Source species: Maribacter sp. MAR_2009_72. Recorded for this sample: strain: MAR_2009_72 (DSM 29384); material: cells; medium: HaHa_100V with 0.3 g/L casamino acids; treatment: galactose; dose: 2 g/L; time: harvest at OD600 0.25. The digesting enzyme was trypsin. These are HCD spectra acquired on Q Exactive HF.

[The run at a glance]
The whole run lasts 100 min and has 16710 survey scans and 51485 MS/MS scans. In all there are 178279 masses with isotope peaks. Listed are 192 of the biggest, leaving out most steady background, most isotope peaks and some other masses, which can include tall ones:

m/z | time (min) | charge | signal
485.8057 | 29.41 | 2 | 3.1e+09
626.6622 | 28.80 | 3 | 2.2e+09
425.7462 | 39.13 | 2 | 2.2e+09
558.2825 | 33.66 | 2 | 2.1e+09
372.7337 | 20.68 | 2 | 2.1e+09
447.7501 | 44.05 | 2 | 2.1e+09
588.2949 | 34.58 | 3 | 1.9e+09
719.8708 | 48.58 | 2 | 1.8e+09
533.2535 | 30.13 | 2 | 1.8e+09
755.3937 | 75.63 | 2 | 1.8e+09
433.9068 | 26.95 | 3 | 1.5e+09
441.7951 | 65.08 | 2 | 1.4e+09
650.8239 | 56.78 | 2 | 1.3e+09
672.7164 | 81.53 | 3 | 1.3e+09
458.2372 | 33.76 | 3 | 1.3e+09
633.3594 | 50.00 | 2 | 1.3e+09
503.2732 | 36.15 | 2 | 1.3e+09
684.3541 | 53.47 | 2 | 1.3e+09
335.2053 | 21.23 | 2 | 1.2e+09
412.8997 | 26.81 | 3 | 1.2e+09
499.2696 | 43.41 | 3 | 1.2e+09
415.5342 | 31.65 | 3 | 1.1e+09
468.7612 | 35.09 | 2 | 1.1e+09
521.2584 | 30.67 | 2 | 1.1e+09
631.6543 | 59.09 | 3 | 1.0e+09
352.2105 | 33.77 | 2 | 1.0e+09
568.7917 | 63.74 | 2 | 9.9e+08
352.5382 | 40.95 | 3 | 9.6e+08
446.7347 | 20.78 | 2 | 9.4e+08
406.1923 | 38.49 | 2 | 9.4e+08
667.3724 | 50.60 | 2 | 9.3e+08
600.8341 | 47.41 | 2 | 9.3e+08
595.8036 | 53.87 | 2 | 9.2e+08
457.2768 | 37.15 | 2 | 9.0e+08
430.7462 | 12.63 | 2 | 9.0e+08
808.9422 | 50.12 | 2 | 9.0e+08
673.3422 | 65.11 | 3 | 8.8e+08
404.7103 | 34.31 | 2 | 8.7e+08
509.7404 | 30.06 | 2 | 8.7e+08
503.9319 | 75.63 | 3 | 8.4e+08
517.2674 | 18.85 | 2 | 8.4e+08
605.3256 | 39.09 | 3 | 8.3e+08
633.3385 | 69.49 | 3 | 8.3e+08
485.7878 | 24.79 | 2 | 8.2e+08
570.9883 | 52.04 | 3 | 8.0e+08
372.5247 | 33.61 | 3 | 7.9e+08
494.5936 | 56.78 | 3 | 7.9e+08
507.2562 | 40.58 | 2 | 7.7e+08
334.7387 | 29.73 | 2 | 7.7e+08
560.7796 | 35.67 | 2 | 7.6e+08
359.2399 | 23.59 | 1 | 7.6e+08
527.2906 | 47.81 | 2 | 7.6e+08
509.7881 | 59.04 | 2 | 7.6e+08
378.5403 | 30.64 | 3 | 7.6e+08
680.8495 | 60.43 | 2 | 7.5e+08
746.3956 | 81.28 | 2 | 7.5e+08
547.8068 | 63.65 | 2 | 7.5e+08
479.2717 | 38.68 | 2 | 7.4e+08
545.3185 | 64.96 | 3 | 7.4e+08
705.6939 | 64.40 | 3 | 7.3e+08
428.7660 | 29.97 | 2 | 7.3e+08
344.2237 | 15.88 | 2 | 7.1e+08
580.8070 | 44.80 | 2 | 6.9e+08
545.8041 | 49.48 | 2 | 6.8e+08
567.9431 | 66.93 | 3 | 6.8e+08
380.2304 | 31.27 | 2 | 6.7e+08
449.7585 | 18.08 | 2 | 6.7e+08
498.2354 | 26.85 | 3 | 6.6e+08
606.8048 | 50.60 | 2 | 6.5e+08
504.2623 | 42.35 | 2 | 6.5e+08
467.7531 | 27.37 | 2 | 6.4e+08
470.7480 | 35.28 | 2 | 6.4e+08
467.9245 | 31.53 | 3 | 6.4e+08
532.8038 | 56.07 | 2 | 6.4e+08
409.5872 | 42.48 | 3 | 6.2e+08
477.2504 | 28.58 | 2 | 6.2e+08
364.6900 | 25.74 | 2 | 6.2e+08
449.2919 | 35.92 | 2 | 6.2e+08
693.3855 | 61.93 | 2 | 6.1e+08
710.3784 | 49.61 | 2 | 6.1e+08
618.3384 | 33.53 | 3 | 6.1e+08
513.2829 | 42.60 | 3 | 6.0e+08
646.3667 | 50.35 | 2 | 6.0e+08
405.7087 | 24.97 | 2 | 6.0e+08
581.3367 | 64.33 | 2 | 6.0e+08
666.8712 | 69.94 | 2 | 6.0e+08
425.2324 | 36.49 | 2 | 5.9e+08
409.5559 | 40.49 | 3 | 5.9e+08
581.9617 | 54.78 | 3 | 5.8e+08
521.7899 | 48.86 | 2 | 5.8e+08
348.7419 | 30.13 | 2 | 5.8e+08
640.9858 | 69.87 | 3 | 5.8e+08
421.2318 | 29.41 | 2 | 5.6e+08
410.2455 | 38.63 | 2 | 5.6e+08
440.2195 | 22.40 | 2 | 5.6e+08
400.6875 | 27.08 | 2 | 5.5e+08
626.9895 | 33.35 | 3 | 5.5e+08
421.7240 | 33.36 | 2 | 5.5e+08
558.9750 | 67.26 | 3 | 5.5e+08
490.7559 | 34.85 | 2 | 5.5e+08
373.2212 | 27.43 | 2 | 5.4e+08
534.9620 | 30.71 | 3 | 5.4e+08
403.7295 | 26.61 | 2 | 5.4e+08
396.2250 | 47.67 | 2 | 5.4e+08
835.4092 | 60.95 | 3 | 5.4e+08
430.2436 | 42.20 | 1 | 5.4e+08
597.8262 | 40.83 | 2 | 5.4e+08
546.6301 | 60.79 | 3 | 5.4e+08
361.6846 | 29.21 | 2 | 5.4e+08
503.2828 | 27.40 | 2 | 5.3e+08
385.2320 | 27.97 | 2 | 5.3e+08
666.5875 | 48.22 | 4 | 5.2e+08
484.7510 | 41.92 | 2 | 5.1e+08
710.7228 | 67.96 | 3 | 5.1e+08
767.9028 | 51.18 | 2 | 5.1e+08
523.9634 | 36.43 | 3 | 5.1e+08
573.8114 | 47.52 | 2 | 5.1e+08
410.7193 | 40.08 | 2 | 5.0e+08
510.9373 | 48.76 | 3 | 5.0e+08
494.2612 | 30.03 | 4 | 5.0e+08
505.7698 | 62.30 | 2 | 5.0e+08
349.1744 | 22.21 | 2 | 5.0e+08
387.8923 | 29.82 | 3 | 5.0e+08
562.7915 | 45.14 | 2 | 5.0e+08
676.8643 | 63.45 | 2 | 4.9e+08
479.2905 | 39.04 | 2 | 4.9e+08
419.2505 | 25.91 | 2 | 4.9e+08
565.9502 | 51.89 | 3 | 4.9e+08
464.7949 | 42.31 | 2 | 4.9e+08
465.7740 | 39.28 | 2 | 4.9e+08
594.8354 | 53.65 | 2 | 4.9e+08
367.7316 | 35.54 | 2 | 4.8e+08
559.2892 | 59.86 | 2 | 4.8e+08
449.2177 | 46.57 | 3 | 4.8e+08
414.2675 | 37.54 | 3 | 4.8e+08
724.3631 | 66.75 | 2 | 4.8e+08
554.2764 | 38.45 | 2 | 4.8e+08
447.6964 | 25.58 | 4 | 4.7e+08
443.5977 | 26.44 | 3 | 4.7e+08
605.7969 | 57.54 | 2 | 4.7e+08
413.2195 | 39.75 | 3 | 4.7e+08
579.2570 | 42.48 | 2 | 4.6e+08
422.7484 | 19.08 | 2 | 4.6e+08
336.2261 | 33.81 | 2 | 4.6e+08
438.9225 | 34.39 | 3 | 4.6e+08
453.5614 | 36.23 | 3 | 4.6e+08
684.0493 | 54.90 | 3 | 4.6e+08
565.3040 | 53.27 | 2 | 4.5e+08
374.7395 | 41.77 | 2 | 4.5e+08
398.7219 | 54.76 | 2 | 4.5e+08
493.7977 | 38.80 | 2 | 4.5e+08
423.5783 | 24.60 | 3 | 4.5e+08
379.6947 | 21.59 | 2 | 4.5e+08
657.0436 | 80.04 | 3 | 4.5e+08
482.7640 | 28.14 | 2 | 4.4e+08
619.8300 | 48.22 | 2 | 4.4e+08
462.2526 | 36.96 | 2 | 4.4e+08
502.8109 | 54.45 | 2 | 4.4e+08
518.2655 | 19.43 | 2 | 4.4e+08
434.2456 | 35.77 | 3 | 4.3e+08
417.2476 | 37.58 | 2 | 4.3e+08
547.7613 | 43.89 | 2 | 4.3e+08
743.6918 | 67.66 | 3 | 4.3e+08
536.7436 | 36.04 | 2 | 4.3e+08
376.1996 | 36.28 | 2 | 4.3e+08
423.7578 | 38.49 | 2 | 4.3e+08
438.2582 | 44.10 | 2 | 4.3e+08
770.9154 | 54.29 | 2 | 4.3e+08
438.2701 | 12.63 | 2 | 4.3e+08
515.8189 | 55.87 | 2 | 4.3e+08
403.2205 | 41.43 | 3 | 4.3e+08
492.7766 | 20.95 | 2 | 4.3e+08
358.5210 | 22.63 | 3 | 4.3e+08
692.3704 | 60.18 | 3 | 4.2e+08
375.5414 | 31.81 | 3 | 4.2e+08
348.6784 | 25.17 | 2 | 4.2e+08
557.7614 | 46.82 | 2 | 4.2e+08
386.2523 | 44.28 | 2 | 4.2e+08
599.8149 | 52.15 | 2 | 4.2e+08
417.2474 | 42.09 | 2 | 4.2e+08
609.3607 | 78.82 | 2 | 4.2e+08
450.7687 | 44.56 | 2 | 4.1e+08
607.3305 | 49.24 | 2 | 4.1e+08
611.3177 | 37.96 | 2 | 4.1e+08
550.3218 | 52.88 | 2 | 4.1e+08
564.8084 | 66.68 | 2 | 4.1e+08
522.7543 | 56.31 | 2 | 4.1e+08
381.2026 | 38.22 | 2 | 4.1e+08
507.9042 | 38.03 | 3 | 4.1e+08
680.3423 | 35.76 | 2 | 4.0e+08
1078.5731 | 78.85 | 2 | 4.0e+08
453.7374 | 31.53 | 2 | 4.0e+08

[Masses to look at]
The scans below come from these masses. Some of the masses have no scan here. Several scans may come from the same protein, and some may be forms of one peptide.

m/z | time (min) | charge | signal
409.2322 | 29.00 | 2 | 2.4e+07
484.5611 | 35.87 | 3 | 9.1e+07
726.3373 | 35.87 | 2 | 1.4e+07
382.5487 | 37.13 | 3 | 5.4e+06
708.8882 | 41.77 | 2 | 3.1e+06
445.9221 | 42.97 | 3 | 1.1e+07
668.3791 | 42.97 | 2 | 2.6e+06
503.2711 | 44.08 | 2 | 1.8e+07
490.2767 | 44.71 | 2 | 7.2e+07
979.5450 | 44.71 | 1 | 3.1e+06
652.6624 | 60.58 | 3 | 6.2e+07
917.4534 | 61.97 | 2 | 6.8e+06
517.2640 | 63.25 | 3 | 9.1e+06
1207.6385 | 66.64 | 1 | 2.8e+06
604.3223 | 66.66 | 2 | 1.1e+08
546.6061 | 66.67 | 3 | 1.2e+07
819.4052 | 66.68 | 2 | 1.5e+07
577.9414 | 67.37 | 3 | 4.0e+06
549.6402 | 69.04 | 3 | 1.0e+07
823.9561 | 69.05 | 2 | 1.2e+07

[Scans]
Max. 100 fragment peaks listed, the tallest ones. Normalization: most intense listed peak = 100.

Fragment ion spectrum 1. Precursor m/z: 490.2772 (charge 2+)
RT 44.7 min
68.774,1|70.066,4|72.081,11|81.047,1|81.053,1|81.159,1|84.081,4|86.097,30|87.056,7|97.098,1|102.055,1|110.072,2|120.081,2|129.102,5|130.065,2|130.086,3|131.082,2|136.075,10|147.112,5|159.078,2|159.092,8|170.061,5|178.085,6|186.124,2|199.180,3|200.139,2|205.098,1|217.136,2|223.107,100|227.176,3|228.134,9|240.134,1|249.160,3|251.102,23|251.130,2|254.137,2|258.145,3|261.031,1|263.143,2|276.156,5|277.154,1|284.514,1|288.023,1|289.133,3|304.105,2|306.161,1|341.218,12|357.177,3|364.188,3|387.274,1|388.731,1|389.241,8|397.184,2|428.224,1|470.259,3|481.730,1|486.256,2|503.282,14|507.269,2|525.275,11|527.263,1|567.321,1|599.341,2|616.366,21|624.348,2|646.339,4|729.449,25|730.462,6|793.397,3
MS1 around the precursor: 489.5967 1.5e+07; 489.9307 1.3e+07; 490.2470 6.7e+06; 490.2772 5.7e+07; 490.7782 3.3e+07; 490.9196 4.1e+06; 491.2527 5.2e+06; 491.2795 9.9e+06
Best hit: SYIINLEK (confidence 0.99)
From: Two component transcriptional regulator, LytTR family (SAMN05192540_3394, A0A1H4T8U6, Maribacter dokdonensis)
Peaks accounted for: 84.081 (immonium K-NH3), 86.097 (immonium L/I), 87.056 (immonium N), 102.055 (immonium E), 129.102 (y1-H2O), 130.086 (y1-NH3), 136.075 (immonium Y), 147.112 (y1), 199.180 (int(II-CO)), 200.139 (int(IN-CO)), 223.107 (a2), 227.176 (int(II)), 228.134 (int(IN)), 249.160 (int(YI-CO)), 251.102 (b2), 258.145 (y2-H2O), 276.156 (y2), 277.154 (int(YI)), 341.218 (int(IIN)), 357.177 (int(NLE)), 364.188 (b3), 389.241 (y3), 470.259 (int(INLE)), 486.256 (y4-NH3), 503.282 (y4), 599.341 (y5-NH3), 616.366 (y5), 729.449 (y6)

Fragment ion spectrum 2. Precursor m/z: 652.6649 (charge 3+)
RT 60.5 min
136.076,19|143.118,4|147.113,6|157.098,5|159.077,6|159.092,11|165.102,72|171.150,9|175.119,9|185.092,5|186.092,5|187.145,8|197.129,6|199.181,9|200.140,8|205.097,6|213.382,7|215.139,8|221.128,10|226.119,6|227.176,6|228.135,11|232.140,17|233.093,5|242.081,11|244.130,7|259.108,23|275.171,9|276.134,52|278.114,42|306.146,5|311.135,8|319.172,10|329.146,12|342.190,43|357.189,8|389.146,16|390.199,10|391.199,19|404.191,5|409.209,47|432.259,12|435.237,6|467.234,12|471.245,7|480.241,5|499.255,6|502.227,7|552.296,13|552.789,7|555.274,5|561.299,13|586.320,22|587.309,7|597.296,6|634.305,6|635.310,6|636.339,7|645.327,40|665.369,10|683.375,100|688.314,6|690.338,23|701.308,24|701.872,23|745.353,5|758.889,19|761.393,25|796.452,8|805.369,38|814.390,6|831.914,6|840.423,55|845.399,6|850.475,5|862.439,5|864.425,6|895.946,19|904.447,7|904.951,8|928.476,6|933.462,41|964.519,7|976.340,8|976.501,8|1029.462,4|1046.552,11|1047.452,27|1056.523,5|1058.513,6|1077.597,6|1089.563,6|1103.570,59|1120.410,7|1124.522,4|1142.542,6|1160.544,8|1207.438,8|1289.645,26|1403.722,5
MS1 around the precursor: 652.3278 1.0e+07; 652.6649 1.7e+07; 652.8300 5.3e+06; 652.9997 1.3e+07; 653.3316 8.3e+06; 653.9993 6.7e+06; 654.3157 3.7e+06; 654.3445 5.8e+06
Best hit: FQYNLWGIKDEELSGR with an M+1 precursor (confidence 0.99)
Peaks accounted for: 136.076 (immonium Y), 159.092 (immonium W), 175.119 (y1), 232.140 (y2), 259.108 (b2-NH3), 276.134 (b2), 319.172 (y3), 357.189 (int(LWG)), 391.199 (int(YNL)), 432.259 (y4), 467.234 (y8++), 561.299 (y5), 645.327 (y11++), 690.338 (y6), 701.872 (y12++), 758.889 (y13++), 805.369 (y7), 831.914 (y14-NH3++), 840.423 (y14++), 895.946 (y15-NH3++), 904.447 (y15++), 904.951 (y15++ isotope), 933.462 (y8), 1046.552 (y9), 1103.570 (y10), 1289.645 (y11)

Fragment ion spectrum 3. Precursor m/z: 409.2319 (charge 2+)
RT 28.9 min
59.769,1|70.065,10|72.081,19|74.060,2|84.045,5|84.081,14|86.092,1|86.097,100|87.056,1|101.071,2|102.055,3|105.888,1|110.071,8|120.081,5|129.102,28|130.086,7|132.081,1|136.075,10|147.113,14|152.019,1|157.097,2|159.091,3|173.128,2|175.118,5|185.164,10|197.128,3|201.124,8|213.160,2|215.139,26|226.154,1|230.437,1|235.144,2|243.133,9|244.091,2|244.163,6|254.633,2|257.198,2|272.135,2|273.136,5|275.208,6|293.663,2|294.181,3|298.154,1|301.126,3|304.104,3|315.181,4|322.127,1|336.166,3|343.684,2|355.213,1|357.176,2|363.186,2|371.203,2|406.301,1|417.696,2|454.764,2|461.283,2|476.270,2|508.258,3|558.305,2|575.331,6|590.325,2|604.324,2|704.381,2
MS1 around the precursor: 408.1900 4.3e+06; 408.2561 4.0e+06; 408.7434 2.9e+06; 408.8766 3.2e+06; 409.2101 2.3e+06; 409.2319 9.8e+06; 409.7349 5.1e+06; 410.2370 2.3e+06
Best hit: LENSARK (confidence 0.50)
From: Uncharacterized protein (CJ263_07340, A0A223V3T6, Maribacter cobaltidurans), if the peptide is right
Peaks accounted for: 84.045 (immonium E-H2O), 84.081 (immonium K-NH3), 86.097 (immonium L/I), 87.056 (immonium N), 102.055 (immonium E), 129.102 (y1-H2O), 130.086 (y1-NH3), 147.113 (y1), 215.139 (a2), 243.133 (b2), 244.091 (int(EN)), 343.684 (y6-H2O++), 357.176 (b3), 461.283 (y4), 558.305 (y5-NH3), 575.331 (y5)

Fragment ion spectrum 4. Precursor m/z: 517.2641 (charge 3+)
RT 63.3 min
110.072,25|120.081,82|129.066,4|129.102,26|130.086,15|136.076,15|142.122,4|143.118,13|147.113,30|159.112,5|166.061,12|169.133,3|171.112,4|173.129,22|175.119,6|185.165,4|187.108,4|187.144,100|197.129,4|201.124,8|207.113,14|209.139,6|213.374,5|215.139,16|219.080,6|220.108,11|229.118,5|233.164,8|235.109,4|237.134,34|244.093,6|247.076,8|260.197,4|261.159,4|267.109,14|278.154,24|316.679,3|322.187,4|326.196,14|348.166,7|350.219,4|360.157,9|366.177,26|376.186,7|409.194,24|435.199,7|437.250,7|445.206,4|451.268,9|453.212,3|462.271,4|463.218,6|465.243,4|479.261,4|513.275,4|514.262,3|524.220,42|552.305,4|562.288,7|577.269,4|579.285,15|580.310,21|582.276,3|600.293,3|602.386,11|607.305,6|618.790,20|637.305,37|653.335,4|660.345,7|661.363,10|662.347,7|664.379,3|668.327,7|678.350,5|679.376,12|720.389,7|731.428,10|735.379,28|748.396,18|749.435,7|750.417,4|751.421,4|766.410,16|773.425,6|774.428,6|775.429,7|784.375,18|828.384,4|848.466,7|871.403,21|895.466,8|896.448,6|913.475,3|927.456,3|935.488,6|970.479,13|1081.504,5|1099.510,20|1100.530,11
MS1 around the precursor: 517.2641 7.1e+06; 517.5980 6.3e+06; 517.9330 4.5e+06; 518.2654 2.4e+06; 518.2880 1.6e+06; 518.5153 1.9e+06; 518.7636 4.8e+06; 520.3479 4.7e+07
Best hit: TLVHEVSFLDMMK (confidence 0.99)
Peaks accounted for: 110.072 (immonium H), 120.081 (immonium F), 129.102 (y1-H2O), 130.086 (y1-NH3), 147.113 (y1), 159.112 (int(VS-CO)), 187.108 (int(VS)), 187.144 (a2), 197.129 (b2-H2O), 201.124 (int(EV-CO)), 207.113 (int(SF-CO)), 209.139 (int(VH-CO)), 215.139 (b2), 219.080 (int(DM-CO)), 229.118 (int(EV)), 233.164 (int(FL-CO)), 235.109 (int(SF)), 237.134 (int(VH)), 247.076 (int(DM)), 261.159 (int(FL)), 267.109 (int(HE)), 278.154 (y2), 348.166 (int(VHE-H2O)), 350.219 (int(LVH)), 360.157 (int(LDM)), 366.177 (int(VHE)), 376.186 (int(FLD)), 409.194 (y3), 451.268 (b4), 453.212 (int(HEVS)), 463.218 (int(EVSF)), 465.243 (int(VHEV)), 479.261 (int(LVHE)), 524.220 (y4), 580.310 (b5), 618.790 (y10++), 637.305 (y5), 661.363 (b6-H2O), 668.327 (y11++), 679.376 (b6), 748.396 (b7-H2O), 766.410 (b7), 784.375 (y6), 871.403 (y7), 895.466 (b8-H2O), 913.475 (b8), 970.479 (y8), 1081.504 (y9-H2O), 1099.510 (y9)
Likely interfering peptide: DKLYSLVEASALIK, charge 3, m/z 517.30; its peaks: 260.197 (y2), 602.386 (y6), 607.305 (b5), 720.389 (b6), 731.428 (y7)

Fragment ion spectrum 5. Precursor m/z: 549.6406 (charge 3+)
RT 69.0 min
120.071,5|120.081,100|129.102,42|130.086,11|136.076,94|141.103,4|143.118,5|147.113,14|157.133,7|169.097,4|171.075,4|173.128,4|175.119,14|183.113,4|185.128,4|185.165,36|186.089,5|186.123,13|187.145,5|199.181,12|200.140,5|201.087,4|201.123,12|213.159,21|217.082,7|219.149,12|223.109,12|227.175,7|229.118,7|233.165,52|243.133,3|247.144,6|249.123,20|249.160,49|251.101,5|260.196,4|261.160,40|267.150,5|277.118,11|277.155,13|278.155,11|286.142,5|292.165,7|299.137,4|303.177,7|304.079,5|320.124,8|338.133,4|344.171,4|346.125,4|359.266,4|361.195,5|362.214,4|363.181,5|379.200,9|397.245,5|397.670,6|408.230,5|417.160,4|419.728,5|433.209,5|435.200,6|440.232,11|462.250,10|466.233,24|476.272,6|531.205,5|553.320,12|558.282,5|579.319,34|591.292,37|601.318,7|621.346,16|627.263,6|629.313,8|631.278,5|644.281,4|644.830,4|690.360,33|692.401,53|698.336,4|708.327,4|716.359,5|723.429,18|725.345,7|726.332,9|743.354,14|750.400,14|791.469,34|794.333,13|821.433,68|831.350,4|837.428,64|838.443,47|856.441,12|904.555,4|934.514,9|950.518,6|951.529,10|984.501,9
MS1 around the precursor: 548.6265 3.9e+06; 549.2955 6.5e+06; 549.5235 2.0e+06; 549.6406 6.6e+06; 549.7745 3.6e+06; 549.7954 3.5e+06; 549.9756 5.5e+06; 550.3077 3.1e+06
Best hit: LVTDEANIVILSTMK (confidence 0.99)
From: Two component transcriptional regulator, LytTR family (SAMN05192540_3394, A0A1H4T8U6, Maribacter dokdonensis)
Peaks accounted for: 129.102 (y1-H2O), 130.086 (y1-NH3), 147.113 (y1), 185.165 (a2), 213.159 (b2), 278.155 (y2), 346.125 (int(TDE)), 379.200 (y3), 417.160 (int(TDEA)), 433.209 (int(LSTM)), 466.233 (y4), 558.282 (b5), 579.319 (y5), 601.318 (a6), 629.313 (b6), 692.401 (y6), 725.345 (b7-H2O), 726.332 (b7-NH3), 743.354 (b7), 791.469 (y7), 856.441 (b8), 904.555 (y8)

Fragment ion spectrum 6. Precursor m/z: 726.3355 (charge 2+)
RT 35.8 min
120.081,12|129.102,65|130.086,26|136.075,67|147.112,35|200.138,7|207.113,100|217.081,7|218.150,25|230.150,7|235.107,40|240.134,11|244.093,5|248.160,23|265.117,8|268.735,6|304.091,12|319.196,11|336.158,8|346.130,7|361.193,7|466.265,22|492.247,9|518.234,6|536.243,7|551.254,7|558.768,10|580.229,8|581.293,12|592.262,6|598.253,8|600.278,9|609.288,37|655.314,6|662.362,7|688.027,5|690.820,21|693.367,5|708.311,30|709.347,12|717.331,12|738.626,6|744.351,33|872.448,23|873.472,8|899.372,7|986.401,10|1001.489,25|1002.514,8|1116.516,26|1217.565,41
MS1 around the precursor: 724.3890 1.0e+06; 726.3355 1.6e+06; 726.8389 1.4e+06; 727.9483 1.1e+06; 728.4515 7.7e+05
Best hit: AYTDEKYDFTAK (confidence 0.99)
Peaks accounted for: 120.081 (immonium F), 129.102 (y1-H2O), 130.086 (y1-NH3), 136.075 (immonium Y), 147.112 (y1), 200.138 (y2-H2O), 207.113 (a2), 217.081 (int(TD)), 218.150 (y2), 235.107 (b2), 265.117 (int(YT)), 319.196 (y3), 336.158 (b3), 466.265 (y4), 492.247 (y8-H2O++), 558.768 (y9++), 580.229 (b5), 581.293 (y5), 600.278 (y10-H2O++), 609.288 (y10++), 690.820 (y11++), 708.311 (b6), 717.331 (precursor-H2O++), 744.351 (y6), 872.448 (y7), 986.401 (b8), 1001.489 (y8), 1116.516 (y9), 1217.565 (y10)

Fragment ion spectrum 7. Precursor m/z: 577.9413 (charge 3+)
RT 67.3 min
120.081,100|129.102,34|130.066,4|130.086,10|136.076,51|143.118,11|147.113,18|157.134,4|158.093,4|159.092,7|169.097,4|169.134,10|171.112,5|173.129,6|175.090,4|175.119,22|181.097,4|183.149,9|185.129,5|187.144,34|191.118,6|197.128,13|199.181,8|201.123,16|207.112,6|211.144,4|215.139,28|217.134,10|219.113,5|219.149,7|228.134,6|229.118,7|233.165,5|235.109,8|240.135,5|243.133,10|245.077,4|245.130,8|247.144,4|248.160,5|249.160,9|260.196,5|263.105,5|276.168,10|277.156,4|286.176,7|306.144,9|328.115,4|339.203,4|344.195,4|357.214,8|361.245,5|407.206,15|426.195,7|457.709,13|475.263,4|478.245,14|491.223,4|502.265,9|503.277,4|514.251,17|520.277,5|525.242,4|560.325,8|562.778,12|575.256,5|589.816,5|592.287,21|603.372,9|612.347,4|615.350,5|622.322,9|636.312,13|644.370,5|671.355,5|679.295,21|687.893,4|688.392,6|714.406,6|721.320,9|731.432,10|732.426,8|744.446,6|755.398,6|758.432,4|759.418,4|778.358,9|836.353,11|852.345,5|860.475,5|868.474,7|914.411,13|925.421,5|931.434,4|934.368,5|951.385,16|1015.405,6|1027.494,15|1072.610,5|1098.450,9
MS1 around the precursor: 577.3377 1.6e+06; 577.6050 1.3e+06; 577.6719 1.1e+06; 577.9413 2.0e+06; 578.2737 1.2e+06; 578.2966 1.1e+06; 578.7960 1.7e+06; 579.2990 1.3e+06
Best hit: TLAAYLFDDENAMTR with an M+1 precursor (confidence 0.99)
Peaks accounted for: 120.081 (immonium F), 136.076 (immonium Y), 157.134 (int(LA-CO)), 158.093 (y1-NH3), 175.119 (y1), 185.129 (int(LA)), 187.144 (a2), 197.128 (b2-H2O), 207.112 (int(AY-CO)), 215.139 (b2), 235.109 (int(AY)), 245.077 (int(DE)), 249.160 (int(YL-CO)), 276.168 (y2), 277.156 (int(YL)), 286.176 (b3), 306.144 (int(AAY)), 339.203 (b4-H2O), 357.214 (b4), 407.206 (y3), 478.245 (y4), 502.265 (b5-H2O), 520.277 (b5), 575.256 (y5-NH3), 592.287 (y5), 615.350 (b6-H2O), 679.295 (y11-NH3++), 721.320 (y6), 836.353 (y7), 934.368 (y8-NH3), 951.385 (y8), 1098.450 (y9)

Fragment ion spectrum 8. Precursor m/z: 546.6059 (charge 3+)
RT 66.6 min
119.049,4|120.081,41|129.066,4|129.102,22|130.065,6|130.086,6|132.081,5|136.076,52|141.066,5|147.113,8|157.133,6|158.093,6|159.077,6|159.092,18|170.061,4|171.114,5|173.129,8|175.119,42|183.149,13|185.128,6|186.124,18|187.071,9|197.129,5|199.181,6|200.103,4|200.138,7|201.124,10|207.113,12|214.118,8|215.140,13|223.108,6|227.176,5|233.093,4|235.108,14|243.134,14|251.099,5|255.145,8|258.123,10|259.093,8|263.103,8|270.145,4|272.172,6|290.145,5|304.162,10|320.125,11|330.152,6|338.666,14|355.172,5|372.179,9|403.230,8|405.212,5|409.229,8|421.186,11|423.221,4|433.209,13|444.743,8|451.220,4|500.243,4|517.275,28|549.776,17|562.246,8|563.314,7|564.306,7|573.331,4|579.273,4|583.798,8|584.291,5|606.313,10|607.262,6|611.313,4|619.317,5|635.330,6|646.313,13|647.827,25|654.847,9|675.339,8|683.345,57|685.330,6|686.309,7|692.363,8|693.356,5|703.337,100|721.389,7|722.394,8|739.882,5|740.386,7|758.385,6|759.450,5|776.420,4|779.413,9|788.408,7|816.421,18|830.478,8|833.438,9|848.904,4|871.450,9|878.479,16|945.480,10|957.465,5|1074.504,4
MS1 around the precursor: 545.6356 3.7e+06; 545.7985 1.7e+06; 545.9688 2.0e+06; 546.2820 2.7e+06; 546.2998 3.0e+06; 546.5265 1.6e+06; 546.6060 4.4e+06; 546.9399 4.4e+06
Best hit: YSSIIEEIGENVER (confidence 0.99)
Peaks accounted for: 136.076 (immonium Y), 158.093 (y1-NH3), 175.119 (y1), 223.108 (a2), 233.093 (b2-H2O), 251.099 (b2), 304.162 (y2), 320.125 (b3-H2O), 372.179 (int(IEE)), 403.230 (y3), 423.221 (a4), 433.209 (b4-H2O), 451.220 (b4), 500.243 (y4-NH3), 517.275 (y4), 564.306 (b5), 646.313 (y5), 675.339 (b6-H2O), 685.330 (y6-H2O), 686.309 (y6-NH3), 693.356 (b6), 703.337 (y6), 816.421 (y7), 945.480 (y8), 1074.504 (y9)

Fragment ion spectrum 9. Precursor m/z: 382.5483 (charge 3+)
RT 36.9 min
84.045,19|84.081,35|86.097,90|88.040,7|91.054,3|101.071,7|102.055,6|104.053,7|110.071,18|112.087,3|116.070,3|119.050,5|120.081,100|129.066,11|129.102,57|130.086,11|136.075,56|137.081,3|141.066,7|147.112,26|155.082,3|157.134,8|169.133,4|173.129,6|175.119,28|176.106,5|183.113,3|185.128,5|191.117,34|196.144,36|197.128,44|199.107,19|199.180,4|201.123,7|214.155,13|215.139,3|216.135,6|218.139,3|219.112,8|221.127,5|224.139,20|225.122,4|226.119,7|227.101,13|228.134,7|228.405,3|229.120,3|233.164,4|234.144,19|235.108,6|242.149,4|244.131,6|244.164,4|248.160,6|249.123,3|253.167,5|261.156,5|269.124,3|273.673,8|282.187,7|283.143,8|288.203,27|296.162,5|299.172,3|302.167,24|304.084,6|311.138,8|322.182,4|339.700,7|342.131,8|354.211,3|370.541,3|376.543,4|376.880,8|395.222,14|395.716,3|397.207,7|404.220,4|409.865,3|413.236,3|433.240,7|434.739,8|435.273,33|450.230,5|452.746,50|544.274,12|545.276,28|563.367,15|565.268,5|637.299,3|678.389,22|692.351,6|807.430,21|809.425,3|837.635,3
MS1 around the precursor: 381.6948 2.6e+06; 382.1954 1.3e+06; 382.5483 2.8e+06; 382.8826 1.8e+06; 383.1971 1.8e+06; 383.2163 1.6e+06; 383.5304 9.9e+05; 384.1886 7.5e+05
Best hit: QLPEDKFLR (confidence 0.99)
From: Two component transcriptional regulator, LytTR family (SAMN05192540_3394, A0A1H4T8U6, Maribacter dokdonensis)
Peaks accounted for: 84.045 (immonium E-H2O), 84.081 (immonium K-NH3), 86.097 (immonium L/I), 88.040 (immonium D), 101.071 (a1), 102.055 (immonium E), 112.087 (immonium R-NH3), 120.081 (immonium F), 175.119 (y1), 199.107 (int(PE-CO)), 214.155 (a2), 216.135 (int(DK-CO)), 218.139 (y3++), 224.139 (b2-H2O), 225.122 (b2-NH3), 227.101 (int(PE)), 242.149 (b2), 244.131 (int(DK)), 273.673 (y4-NH3++), 282.187 (y4++), 288.203 (y2), 302.167 (y7+++), 322.182 (b3-NH3), 339.700 (y5++), 342.131 (int(PED)), 376.543 (precursor-H2O+++), 376.880 (precursor-NH3+++), 395.222 (y6-H2O++), 395.716 (y6-NH3++), 404.220 (y6++), 435.273 (y3), 450.230 (b4-H2O), 452.746 (y7++), 563.367 (y4), 565.268 (b5-H2O), 678.389 (y5), 807.430 (y6)

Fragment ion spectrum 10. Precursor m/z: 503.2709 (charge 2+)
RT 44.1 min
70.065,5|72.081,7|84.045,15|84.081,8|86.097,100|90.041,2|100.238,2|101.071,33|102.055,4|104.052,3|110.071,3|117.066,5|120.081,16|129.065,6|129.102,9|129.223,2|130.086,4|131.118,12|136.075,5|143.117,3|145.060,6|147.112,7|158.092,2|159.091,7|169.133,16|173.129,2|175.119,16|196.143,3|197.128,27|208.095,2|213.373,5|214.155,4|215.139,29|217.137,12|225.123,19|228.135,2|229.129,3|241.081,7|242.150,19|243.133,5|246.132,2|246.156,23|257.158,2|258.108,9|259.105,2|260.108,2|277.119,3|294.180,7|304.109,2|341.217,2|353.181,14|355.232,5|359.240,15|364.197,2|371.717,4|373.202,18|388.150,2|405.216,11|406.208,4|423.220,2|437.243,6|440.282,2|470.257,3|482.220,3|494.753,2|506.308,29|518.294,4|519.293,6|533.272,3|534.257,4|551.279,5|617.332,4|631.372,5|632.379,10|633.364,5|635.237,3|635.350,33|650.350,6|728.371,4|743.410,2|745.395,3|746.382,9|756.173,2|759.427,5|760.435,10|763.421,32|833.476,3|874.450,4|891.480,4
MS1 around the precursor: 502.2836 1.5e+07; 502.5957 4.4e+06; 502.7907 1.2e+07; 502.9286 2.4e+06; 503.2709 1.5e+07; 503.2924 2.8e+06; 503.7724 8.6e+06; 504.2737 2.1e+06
Best hit: ELQEFIAR (confidence 0.99)
Peaks accounted for: 84.045 (immonium E-H2O), 86.097 (immonium L/I), 101.071 (immonium Q), 102.055 (a1), 120.081 (immonium F), 158.092 (y1-NH3), 175.119 (y1), 214.155 (int(LQ-CO)), 215.139 (a2), 225.123 (b2-H2O), 229.129 (y2-NH3), 242.150 (int(LQ)), 243.133 (b2), 246.156 (y2), 258.108 (int(QE)), 259.105 (int(EF-H2O)), 277.119 (int(EF)), 353.181 (b3-H2O), 359.240 (y3), 373.202 (y6-H2O++), 482.220 (b4-H2O), 494.753 (precursor-NH3++), 506.308 (y4), 635.350 (y5), 745.395 (y6-H2O), 746.382 (y6-NH3)

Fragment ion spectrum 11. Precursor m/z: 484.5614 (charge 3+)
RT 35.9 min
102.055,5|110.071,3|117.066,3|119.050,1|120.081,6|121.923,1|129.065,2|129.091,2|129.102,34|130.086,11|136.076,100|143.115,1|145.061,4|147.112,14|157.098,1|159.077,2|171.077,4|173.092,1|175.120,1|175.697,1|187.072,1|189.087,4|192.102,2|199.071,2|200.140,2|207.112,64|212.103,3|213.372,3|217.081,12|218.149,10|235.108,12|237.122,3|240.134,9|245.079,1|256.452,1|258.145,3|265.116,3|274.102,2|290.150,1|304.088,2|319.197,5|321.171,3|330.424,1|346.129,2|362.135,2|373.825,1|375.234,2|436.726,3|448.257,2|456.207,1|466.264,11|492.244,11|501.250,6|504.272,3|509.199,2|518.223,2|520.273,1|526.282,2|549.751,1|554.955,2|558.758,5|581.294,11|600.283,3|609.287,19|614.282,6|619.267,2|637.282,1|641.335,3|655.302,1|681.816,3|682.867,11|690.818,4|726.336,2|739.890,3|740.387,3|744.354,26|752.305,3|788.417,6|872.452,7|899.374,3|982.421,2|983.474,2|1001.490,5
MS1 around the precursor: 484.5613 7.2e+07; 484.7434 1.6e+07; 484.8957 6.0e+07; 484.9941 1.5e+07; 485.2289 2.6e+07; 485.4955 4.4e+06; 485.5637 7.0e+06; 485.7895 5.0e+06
The same neutral mass as scan 6, at another charge and at about the same time. Shared peaks include that scan's y4, y5, y6, y7, y8, y9++, y10++ and y11++.
Best hit: AYTDEKYDFTAK (confidence 0.99)
Peaks accounted for: 102.055 (immonium E), 120.081 (immonium F), 129.102 (y1-H2O), 130.086 (y1-NH3), 136.076 (immonium Y), 147.112 (y1), 173.092 (int(TA)), 189.087 (int(TD-CO)), 199.071 (int(TD-H2O)), 200.140 (y2-H2O), 207.112 (a2), 217.081 (int(TD)), 218.149 (y2), 235.108 (b2), 237.122 (int(YT-CO)), 240.134 (int(EK-H2O)), 245.079 (int(DE)), 258.145 (int(EK)), 265.116 (int(YT)), 319.197 (y3), 436.726 (y7++), 448.257 (y4-H2O), 466.264 (y4), 492.244 (y8-H2O++), 501.250 (y8++), 558.758 (y9++), 581.294 (y5), 600.283 (y10-H2O++), 609.287 (y10++), 681.816 (y11-H2O++), 690.818 (y11++), 726.336 (y6-H2O), 744.354 (y6), 872.452 (y7), 983.474 (y8-H2O), 1001.490 (y8)

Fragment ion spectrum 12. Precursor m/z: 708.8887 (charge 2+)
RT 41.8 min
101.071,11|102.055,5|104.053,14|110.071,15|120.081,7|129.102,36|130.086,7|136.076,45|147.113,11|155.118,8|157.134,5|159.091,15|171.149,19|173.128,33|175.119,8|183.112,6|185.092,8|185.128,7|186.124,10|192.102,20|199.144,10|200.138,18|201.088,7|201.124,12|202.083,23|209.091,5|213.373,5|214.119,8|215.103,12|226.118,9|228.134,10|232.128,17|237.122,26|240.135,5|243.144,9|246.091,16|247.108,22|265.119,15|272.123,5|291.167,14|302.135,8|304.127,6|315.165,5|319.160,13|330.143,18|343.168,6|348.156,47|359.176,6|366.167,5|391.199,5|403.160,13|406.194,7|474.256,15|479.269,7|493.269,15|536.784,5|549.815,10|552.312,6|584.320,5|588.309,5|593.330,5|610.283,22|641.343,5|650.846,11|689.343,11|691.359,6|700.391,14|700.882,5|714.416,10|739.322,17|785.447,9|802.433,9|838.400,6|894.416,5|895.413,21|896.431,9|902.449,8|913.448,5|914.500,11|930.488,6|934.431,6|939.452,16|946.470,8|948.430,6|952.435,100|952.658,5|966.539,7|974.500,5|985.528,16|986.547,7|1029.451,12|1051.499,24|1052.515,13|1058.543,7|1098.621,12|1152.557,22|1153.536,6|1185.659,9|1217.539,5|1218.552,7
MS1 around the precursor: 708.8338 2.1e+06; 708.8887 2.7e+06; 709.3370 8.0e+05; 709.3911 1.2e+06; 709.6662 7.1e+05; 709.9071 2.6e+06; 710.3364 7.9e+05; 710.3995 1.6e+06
Best hit: NKKTELAEALSNV (confidence 0.90)
From: Two component transcriptional regulator, LytTR family (SAMN05192540_3394, A0A1H4T8U6, Maribacter dokdonensis)
Peaks accounted for: 102.055 (immonium E), 214.119 (y2-H2O), 215.103 (y2-NH3), 226.118 (b2-NH3), 232.128 (y2), 243.144 (b2), 302.135 (y3-NH3), 319.160 (y3), 493.269 (b9++), 549.815 (b10++), 584.320 (b11-H2O++), 593.330 (b11++), 641.343 (b12-H2O++), 714.416 (b6), 785.447 (b7), 914.500 (b8), 985.528 (b9), 1098.621 (b10), 1185.659 (b11)
Likely interfering peptide: YTTVGGVEGFDGSK, charge 2, m/z 708.84; its peaks: 147.113 (y1), 265.119 (b2), 291.167 (y3), 366.167 (b3), 406.194 (y4), 610.283 (y6), 739.322 (y7), 838.400 (y8), 895.413 (y9), 952.435 (y10), 1051.499 (y11), 1152.557 (y12)

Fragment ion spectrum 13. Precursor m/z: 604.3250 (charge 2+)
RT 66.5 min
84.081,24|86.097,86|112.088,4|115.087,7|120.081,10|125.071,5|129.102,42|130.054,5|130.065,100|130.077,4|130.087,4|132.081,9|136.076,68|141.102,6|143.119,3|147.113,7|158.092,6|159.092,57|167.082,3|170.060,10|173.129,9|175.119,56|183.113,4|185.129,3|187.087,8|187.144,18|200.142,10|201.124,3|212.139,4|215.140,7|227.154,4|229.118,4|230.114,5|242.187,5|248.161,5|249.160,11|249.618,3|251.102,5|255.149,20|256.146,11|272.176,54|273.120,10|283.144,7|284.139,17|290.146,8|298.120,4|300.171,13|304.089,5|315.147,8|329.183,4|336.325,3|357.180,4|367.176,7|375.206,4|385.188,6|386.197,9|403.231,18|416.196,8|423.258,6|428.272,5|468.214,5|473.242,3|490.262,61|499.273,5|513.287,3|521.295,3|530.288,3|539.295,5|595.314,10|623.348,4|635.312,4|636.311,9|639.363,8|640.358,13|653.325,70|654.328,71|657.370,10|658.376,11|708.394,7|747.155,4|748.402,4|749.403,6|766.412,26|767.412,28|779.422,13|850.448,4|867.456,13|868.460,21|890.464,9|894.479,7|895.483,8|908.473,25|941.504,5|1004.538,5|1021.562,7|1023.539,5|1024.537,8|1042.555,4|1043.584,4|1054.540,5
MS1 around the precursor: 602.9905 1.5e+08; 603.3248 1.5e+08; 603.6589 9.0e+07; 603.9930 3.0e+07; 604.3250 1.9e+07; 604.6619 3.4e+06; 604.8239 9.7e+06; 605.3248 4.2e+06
Best hit: WIEALGDYIK (confidence 0.90)
From: Two component transcriptional regulator, LytTR family (SAMN05192540_3394, A0A1H4T8U6, Maribacter dokdonensis)
Peaks accounted for: 84.081 (immonium K-NH3), 86.097 (immonium L/I), 129.102 (y1-H2O), 130.087 (y1-NH3), 136.076 (immonium Y), 147.113 (y1), 159.092 (immonium W), 272.176 (a2), 300.171 (b2), 357.180 (int(ALGD)), 423.258 (y3), 595.314 (y5), 708.394 (y6), 779.422 (y7), 890.464 (y8-H2O), 908.473 (y8), 1004.538 (y9-NH3), 1021.562 (y9)
Likely interfering peptide: KLWQTPWTLYSLDR, charge 3, m/z 602.99; its peaks: 175.119 (y1), 242.187 (b2), 290.146 (y2), 403.231 (y3), 490.262 (y4), 653.325 (y5), 657.370 (b5), 766.412 (y6), 867.456 (y7)

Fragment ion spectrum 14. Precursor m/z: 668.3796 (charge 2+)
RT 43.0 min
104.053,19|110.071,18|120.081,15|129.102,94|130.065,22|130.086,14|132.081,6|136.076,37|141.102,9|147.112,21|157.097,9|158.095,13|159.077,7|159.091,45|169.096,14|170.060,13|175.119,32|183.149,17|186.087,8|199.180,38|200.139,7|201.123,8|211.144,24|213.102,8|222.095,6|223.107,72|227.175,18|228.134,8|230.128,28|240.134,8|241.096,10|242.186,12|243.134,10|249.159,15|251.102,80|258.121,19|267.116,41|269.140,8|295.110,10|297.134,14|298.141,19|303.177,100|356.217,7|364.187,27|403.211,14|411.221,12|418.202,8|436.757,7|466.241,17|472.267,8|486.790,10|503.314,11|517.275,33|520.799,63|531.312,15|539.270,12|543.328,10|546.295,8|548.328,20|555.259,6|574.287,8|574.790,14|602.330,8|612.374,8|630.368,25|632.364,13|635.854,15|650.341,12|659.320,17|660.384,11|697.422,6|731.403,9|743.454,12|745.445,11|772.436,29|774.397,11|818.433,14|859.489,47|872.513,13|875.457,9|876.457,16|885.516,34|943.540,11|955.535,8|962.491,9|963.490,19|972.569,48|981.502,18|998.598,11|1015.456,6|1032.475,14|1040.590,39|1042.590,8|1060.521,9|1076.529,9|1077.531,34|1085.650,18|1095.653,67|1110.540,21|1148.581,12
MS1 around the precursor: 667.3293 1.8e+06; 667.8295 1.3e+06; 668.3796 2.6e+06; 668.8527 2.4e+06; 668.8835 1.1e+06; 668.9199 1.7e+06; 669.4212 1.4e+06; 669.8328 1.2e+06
Relative to scan 1, this peptide measures about 356.20 Da heavier. Shared peaks include that scan's b2, b3 and y1. Shifted by that mass: that scan's y2 to 632.364 (y5 here), y3 to 745.445 (y6 here), y4 to 859.489 (y7 here), y5 to 972.569 (y8 here), y6 to 1085.650 (y9 here).
Best hit: SYIINLEKVEK (confidence 0.99)
From: Two component transcriptional regulator, LytTR family (SAMN05192540_3394, A0A1H4T8U6, Maribacter dokdonensis)
Peaks accounted for: 129.102 (y1-H2O), 130.086 (y1-NH3), 136.076 (immonium Y), 147.112 (y1), 223.107 (a2), 251.102 (b2), 364.187 (b3), 472.267 (b8-H2O++), 486.790 (y8++), 503.314 (y4), 543.328 (y9++), 574.287 (b5-NH3), 632.364 (y5), 745.445 (y6), 859.489 (y7), 943.540 (b8-H2O), 955.535 (y8-NH3), 972.569 (y8), 1042.590 (b9-H2O), 1085.650 (y9)
Likely interfering peptide: IIEYSTIPGTSR, charge 2, m/z 668.86; its peaks: 175.119 (y1), 227.175 (b2), 356.217 (b3), 517.275 (y5), 731.403 (y7), 818.433 (y8), 981.502 (y9), 1110.540 (y10)

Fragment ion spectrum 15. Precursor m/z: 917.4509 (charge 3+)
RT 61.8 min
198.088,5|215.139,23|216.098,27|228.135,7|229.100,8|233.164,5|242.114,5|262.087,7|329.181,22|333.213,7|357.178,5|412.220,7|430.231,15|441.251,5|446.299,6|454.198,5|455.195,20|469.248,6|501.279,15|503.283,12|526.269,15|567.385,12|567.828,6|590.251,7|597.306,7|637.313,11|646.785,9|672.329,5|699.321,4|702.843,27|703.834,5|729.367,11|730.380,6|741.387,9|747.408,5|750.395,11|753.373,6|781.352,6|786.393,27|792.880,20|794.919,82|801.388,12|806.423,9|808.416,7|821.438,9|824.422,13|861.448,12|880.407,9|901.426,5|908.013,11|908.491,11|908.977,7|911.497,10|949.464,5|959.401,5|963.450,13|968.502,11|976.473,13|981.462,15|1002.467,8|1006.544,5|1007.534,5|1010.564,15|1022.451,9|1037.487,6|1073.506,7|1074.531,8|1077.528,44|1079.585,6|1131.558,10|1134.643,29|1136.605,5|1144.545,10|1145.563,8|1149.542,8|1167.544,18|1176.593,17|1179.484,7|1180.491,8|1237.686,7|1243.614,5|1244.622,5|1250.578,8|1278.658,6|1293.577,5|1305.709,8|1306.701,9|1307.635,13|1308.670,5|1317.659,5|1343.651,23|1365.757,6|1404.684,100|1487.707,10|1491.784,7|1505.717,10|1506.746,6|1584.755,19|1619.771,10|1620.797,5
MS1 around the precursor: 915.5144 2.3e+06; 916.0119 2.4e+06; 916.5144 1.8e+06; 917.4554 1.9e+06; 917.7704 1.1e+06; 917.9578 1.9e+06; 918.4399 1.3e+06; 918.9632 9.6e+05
Best hit: not identified

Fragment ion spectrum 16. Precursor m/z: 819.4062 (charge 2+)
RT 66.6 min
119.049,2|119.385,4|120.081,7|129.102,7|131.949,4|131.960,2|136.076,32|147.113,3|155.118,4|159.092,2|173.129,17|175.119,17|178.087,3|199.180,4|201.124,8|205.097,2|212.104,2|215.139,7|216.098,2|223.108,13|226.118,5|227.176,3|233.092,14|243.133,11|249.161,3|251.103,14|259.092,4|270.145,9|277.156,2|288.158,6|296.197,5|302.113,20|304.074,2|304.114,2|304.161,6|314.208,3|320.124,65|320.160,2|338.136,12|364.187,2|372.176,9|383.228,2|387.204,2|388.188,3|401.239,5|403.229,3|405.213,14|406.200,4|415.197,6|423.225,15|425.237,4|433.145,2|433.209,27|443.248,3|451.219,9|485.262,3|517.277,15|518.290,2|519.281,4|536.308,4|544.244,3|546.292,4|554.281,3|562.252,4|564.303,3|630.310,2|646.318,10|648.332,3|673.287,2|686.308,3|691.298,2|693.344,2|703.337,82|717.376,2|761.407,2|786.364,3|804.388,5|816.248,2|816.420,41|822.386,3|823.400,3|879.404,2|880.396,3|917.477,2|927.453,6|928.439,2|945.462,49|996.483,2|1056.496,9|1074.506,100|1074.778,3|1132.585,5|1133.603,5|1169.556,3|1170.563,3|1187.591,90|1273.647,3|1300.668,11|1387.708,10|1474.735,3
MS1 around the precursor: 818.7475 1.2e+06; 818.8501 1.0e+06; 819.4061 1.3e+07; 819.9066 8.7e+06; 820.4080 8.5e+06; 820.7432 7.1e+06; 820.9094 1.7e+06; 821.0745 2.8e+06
The same neutral mass as scan 8, at another charge and at about the same time. Recurring here: that scan's y2, y3, y4, y5, y6, y7, y8 and y9.
Best hit: YSSIIEEIGENVER (confidence 0.99)
Peaks accounted for: 136.076 (immonium Y), 173.129 (int(SI-CO)), 175.119 (y1), 199.180 (int(II-CO)), 201.124 (int(SI)), 215.139 (int(IE-CO)), 223.108 (a2), 227.176 (int(II)), 233.092 (b2-H2O), 243.133 (int(IE)), 251.103 (b2), 259.092 (int(EE)), 270.145 (int(SSI-H2O)), 288.158 (int(SSI)), 296.197 (int(SII-H2O)), 304.161 (y2), 314.208 (int(SII)), 320.124 (b3-H2O), 338.136 (b3), 372.176 (int(IEE)), 401.239 (int(SSII)), 403.229 (y3), 423.225 (a4), 433.209 (b4-H2O), 443.248 (int(SIIE)), 451.219 (b4), 485.262 (int(IIEE)), 517.277 (y4), 536.308 (a5), 546.292 (b5-H2O), 564.303 (b5), 646.318 (y5), 686.308 (y6-NH3), 693.344 (b6), 703.337 (y6), 816.420 (y7), 822.386 (b7), 927.453 (y8-H2O), 928.439 (y8-NH3), 945.462 (y8), 1056.496 (y9-H2O), 1074.506 (y9), 1170.563 (y10-NH3), 1187.591 (y10), 1300.668 (y11), 1387.708 (y12), 1474.735 (y13)

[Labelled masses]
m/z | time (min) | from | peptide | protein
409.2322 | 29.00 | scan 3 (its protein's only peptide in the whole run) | LENSARK (only a guess) | Uncharacterized protein (A0A223V3T6), if the peptide is right (rests on one peptide)
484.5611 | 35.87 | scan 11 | AYTDEKYDFTAK | -
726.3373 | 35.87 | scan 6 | AYTDEKYDFTAK | -
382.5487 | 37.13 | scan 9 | QLPEDKFLR | Two component transcriptional regulator, LytTR family (A0A1H4T8U6)
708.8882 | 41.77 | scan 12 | NKKTELAEALSNV | Two component transcriptional regulator, LytTR family (A0A1H4T8U6)
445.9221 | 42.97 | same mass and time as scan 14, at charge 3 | SYIINLEKVEK | Two component transcriptional regulator, LytTR family (A0A1H4T8U6)
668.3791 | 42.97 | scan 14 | SYIINLEKVEK | Two component transcriptional regulator, LytTR family (A0A1H4T8U6)
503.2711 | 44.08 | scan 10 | ELQEFIAR | -
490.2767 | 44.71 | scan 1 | SYIINLEK | Two component transcriptional regulator, LytTR family (A0A1H4T8U6)
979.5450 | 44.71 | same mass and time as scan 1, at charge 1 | SYIINLEK | Two component transcriptional regulator, LytTR family (A0A1H4T8U6)
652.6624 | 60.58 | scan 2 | FQYNLWGIKDEELSGR with an M+1 precursor | -
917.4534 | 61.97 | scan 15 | unassigned | -
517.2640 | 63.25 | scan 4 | TLVHEVSFLDMMK | -
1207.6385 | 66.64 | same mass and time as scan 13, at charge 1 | WIEALGDYIK | Two component transcriptional regulator, LytTR family (A0A1H4T8U6)
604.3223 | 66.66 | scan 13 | WIEALGDYIK | Two component transcriptional regulator, LytTR family (A0A1H4T8U6)
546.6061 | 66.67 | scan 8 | YSSIIEEIGENVER | -
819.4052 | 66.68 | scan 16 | YSSIIEEIGENVER | -
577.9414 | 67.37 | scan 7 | TLAAYLFDDENAMTR with an M+1 precursor | -
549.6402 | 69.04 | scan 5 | LVTDEANIVILSTMK | Two component transcriptional regulator, LytTR family (A0A1H4T8U6)
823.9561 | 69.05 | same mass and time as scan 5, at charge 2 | LVTDEANIVILSTMK | Two component transcriptional regulator, LytTR family (A0A1H4T8U6)

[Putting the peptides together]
- Scans 1, 5, 9, 12, 13 and 14: 6 peptides of Two component transcriptional regulator, LytTR family (SAMN05192540_3394, A0A1H4T8U6, Maribacter dokdonensis). These scans cover residues 149-173, 178-186, 190-200 and 218-230 of its 230 residues.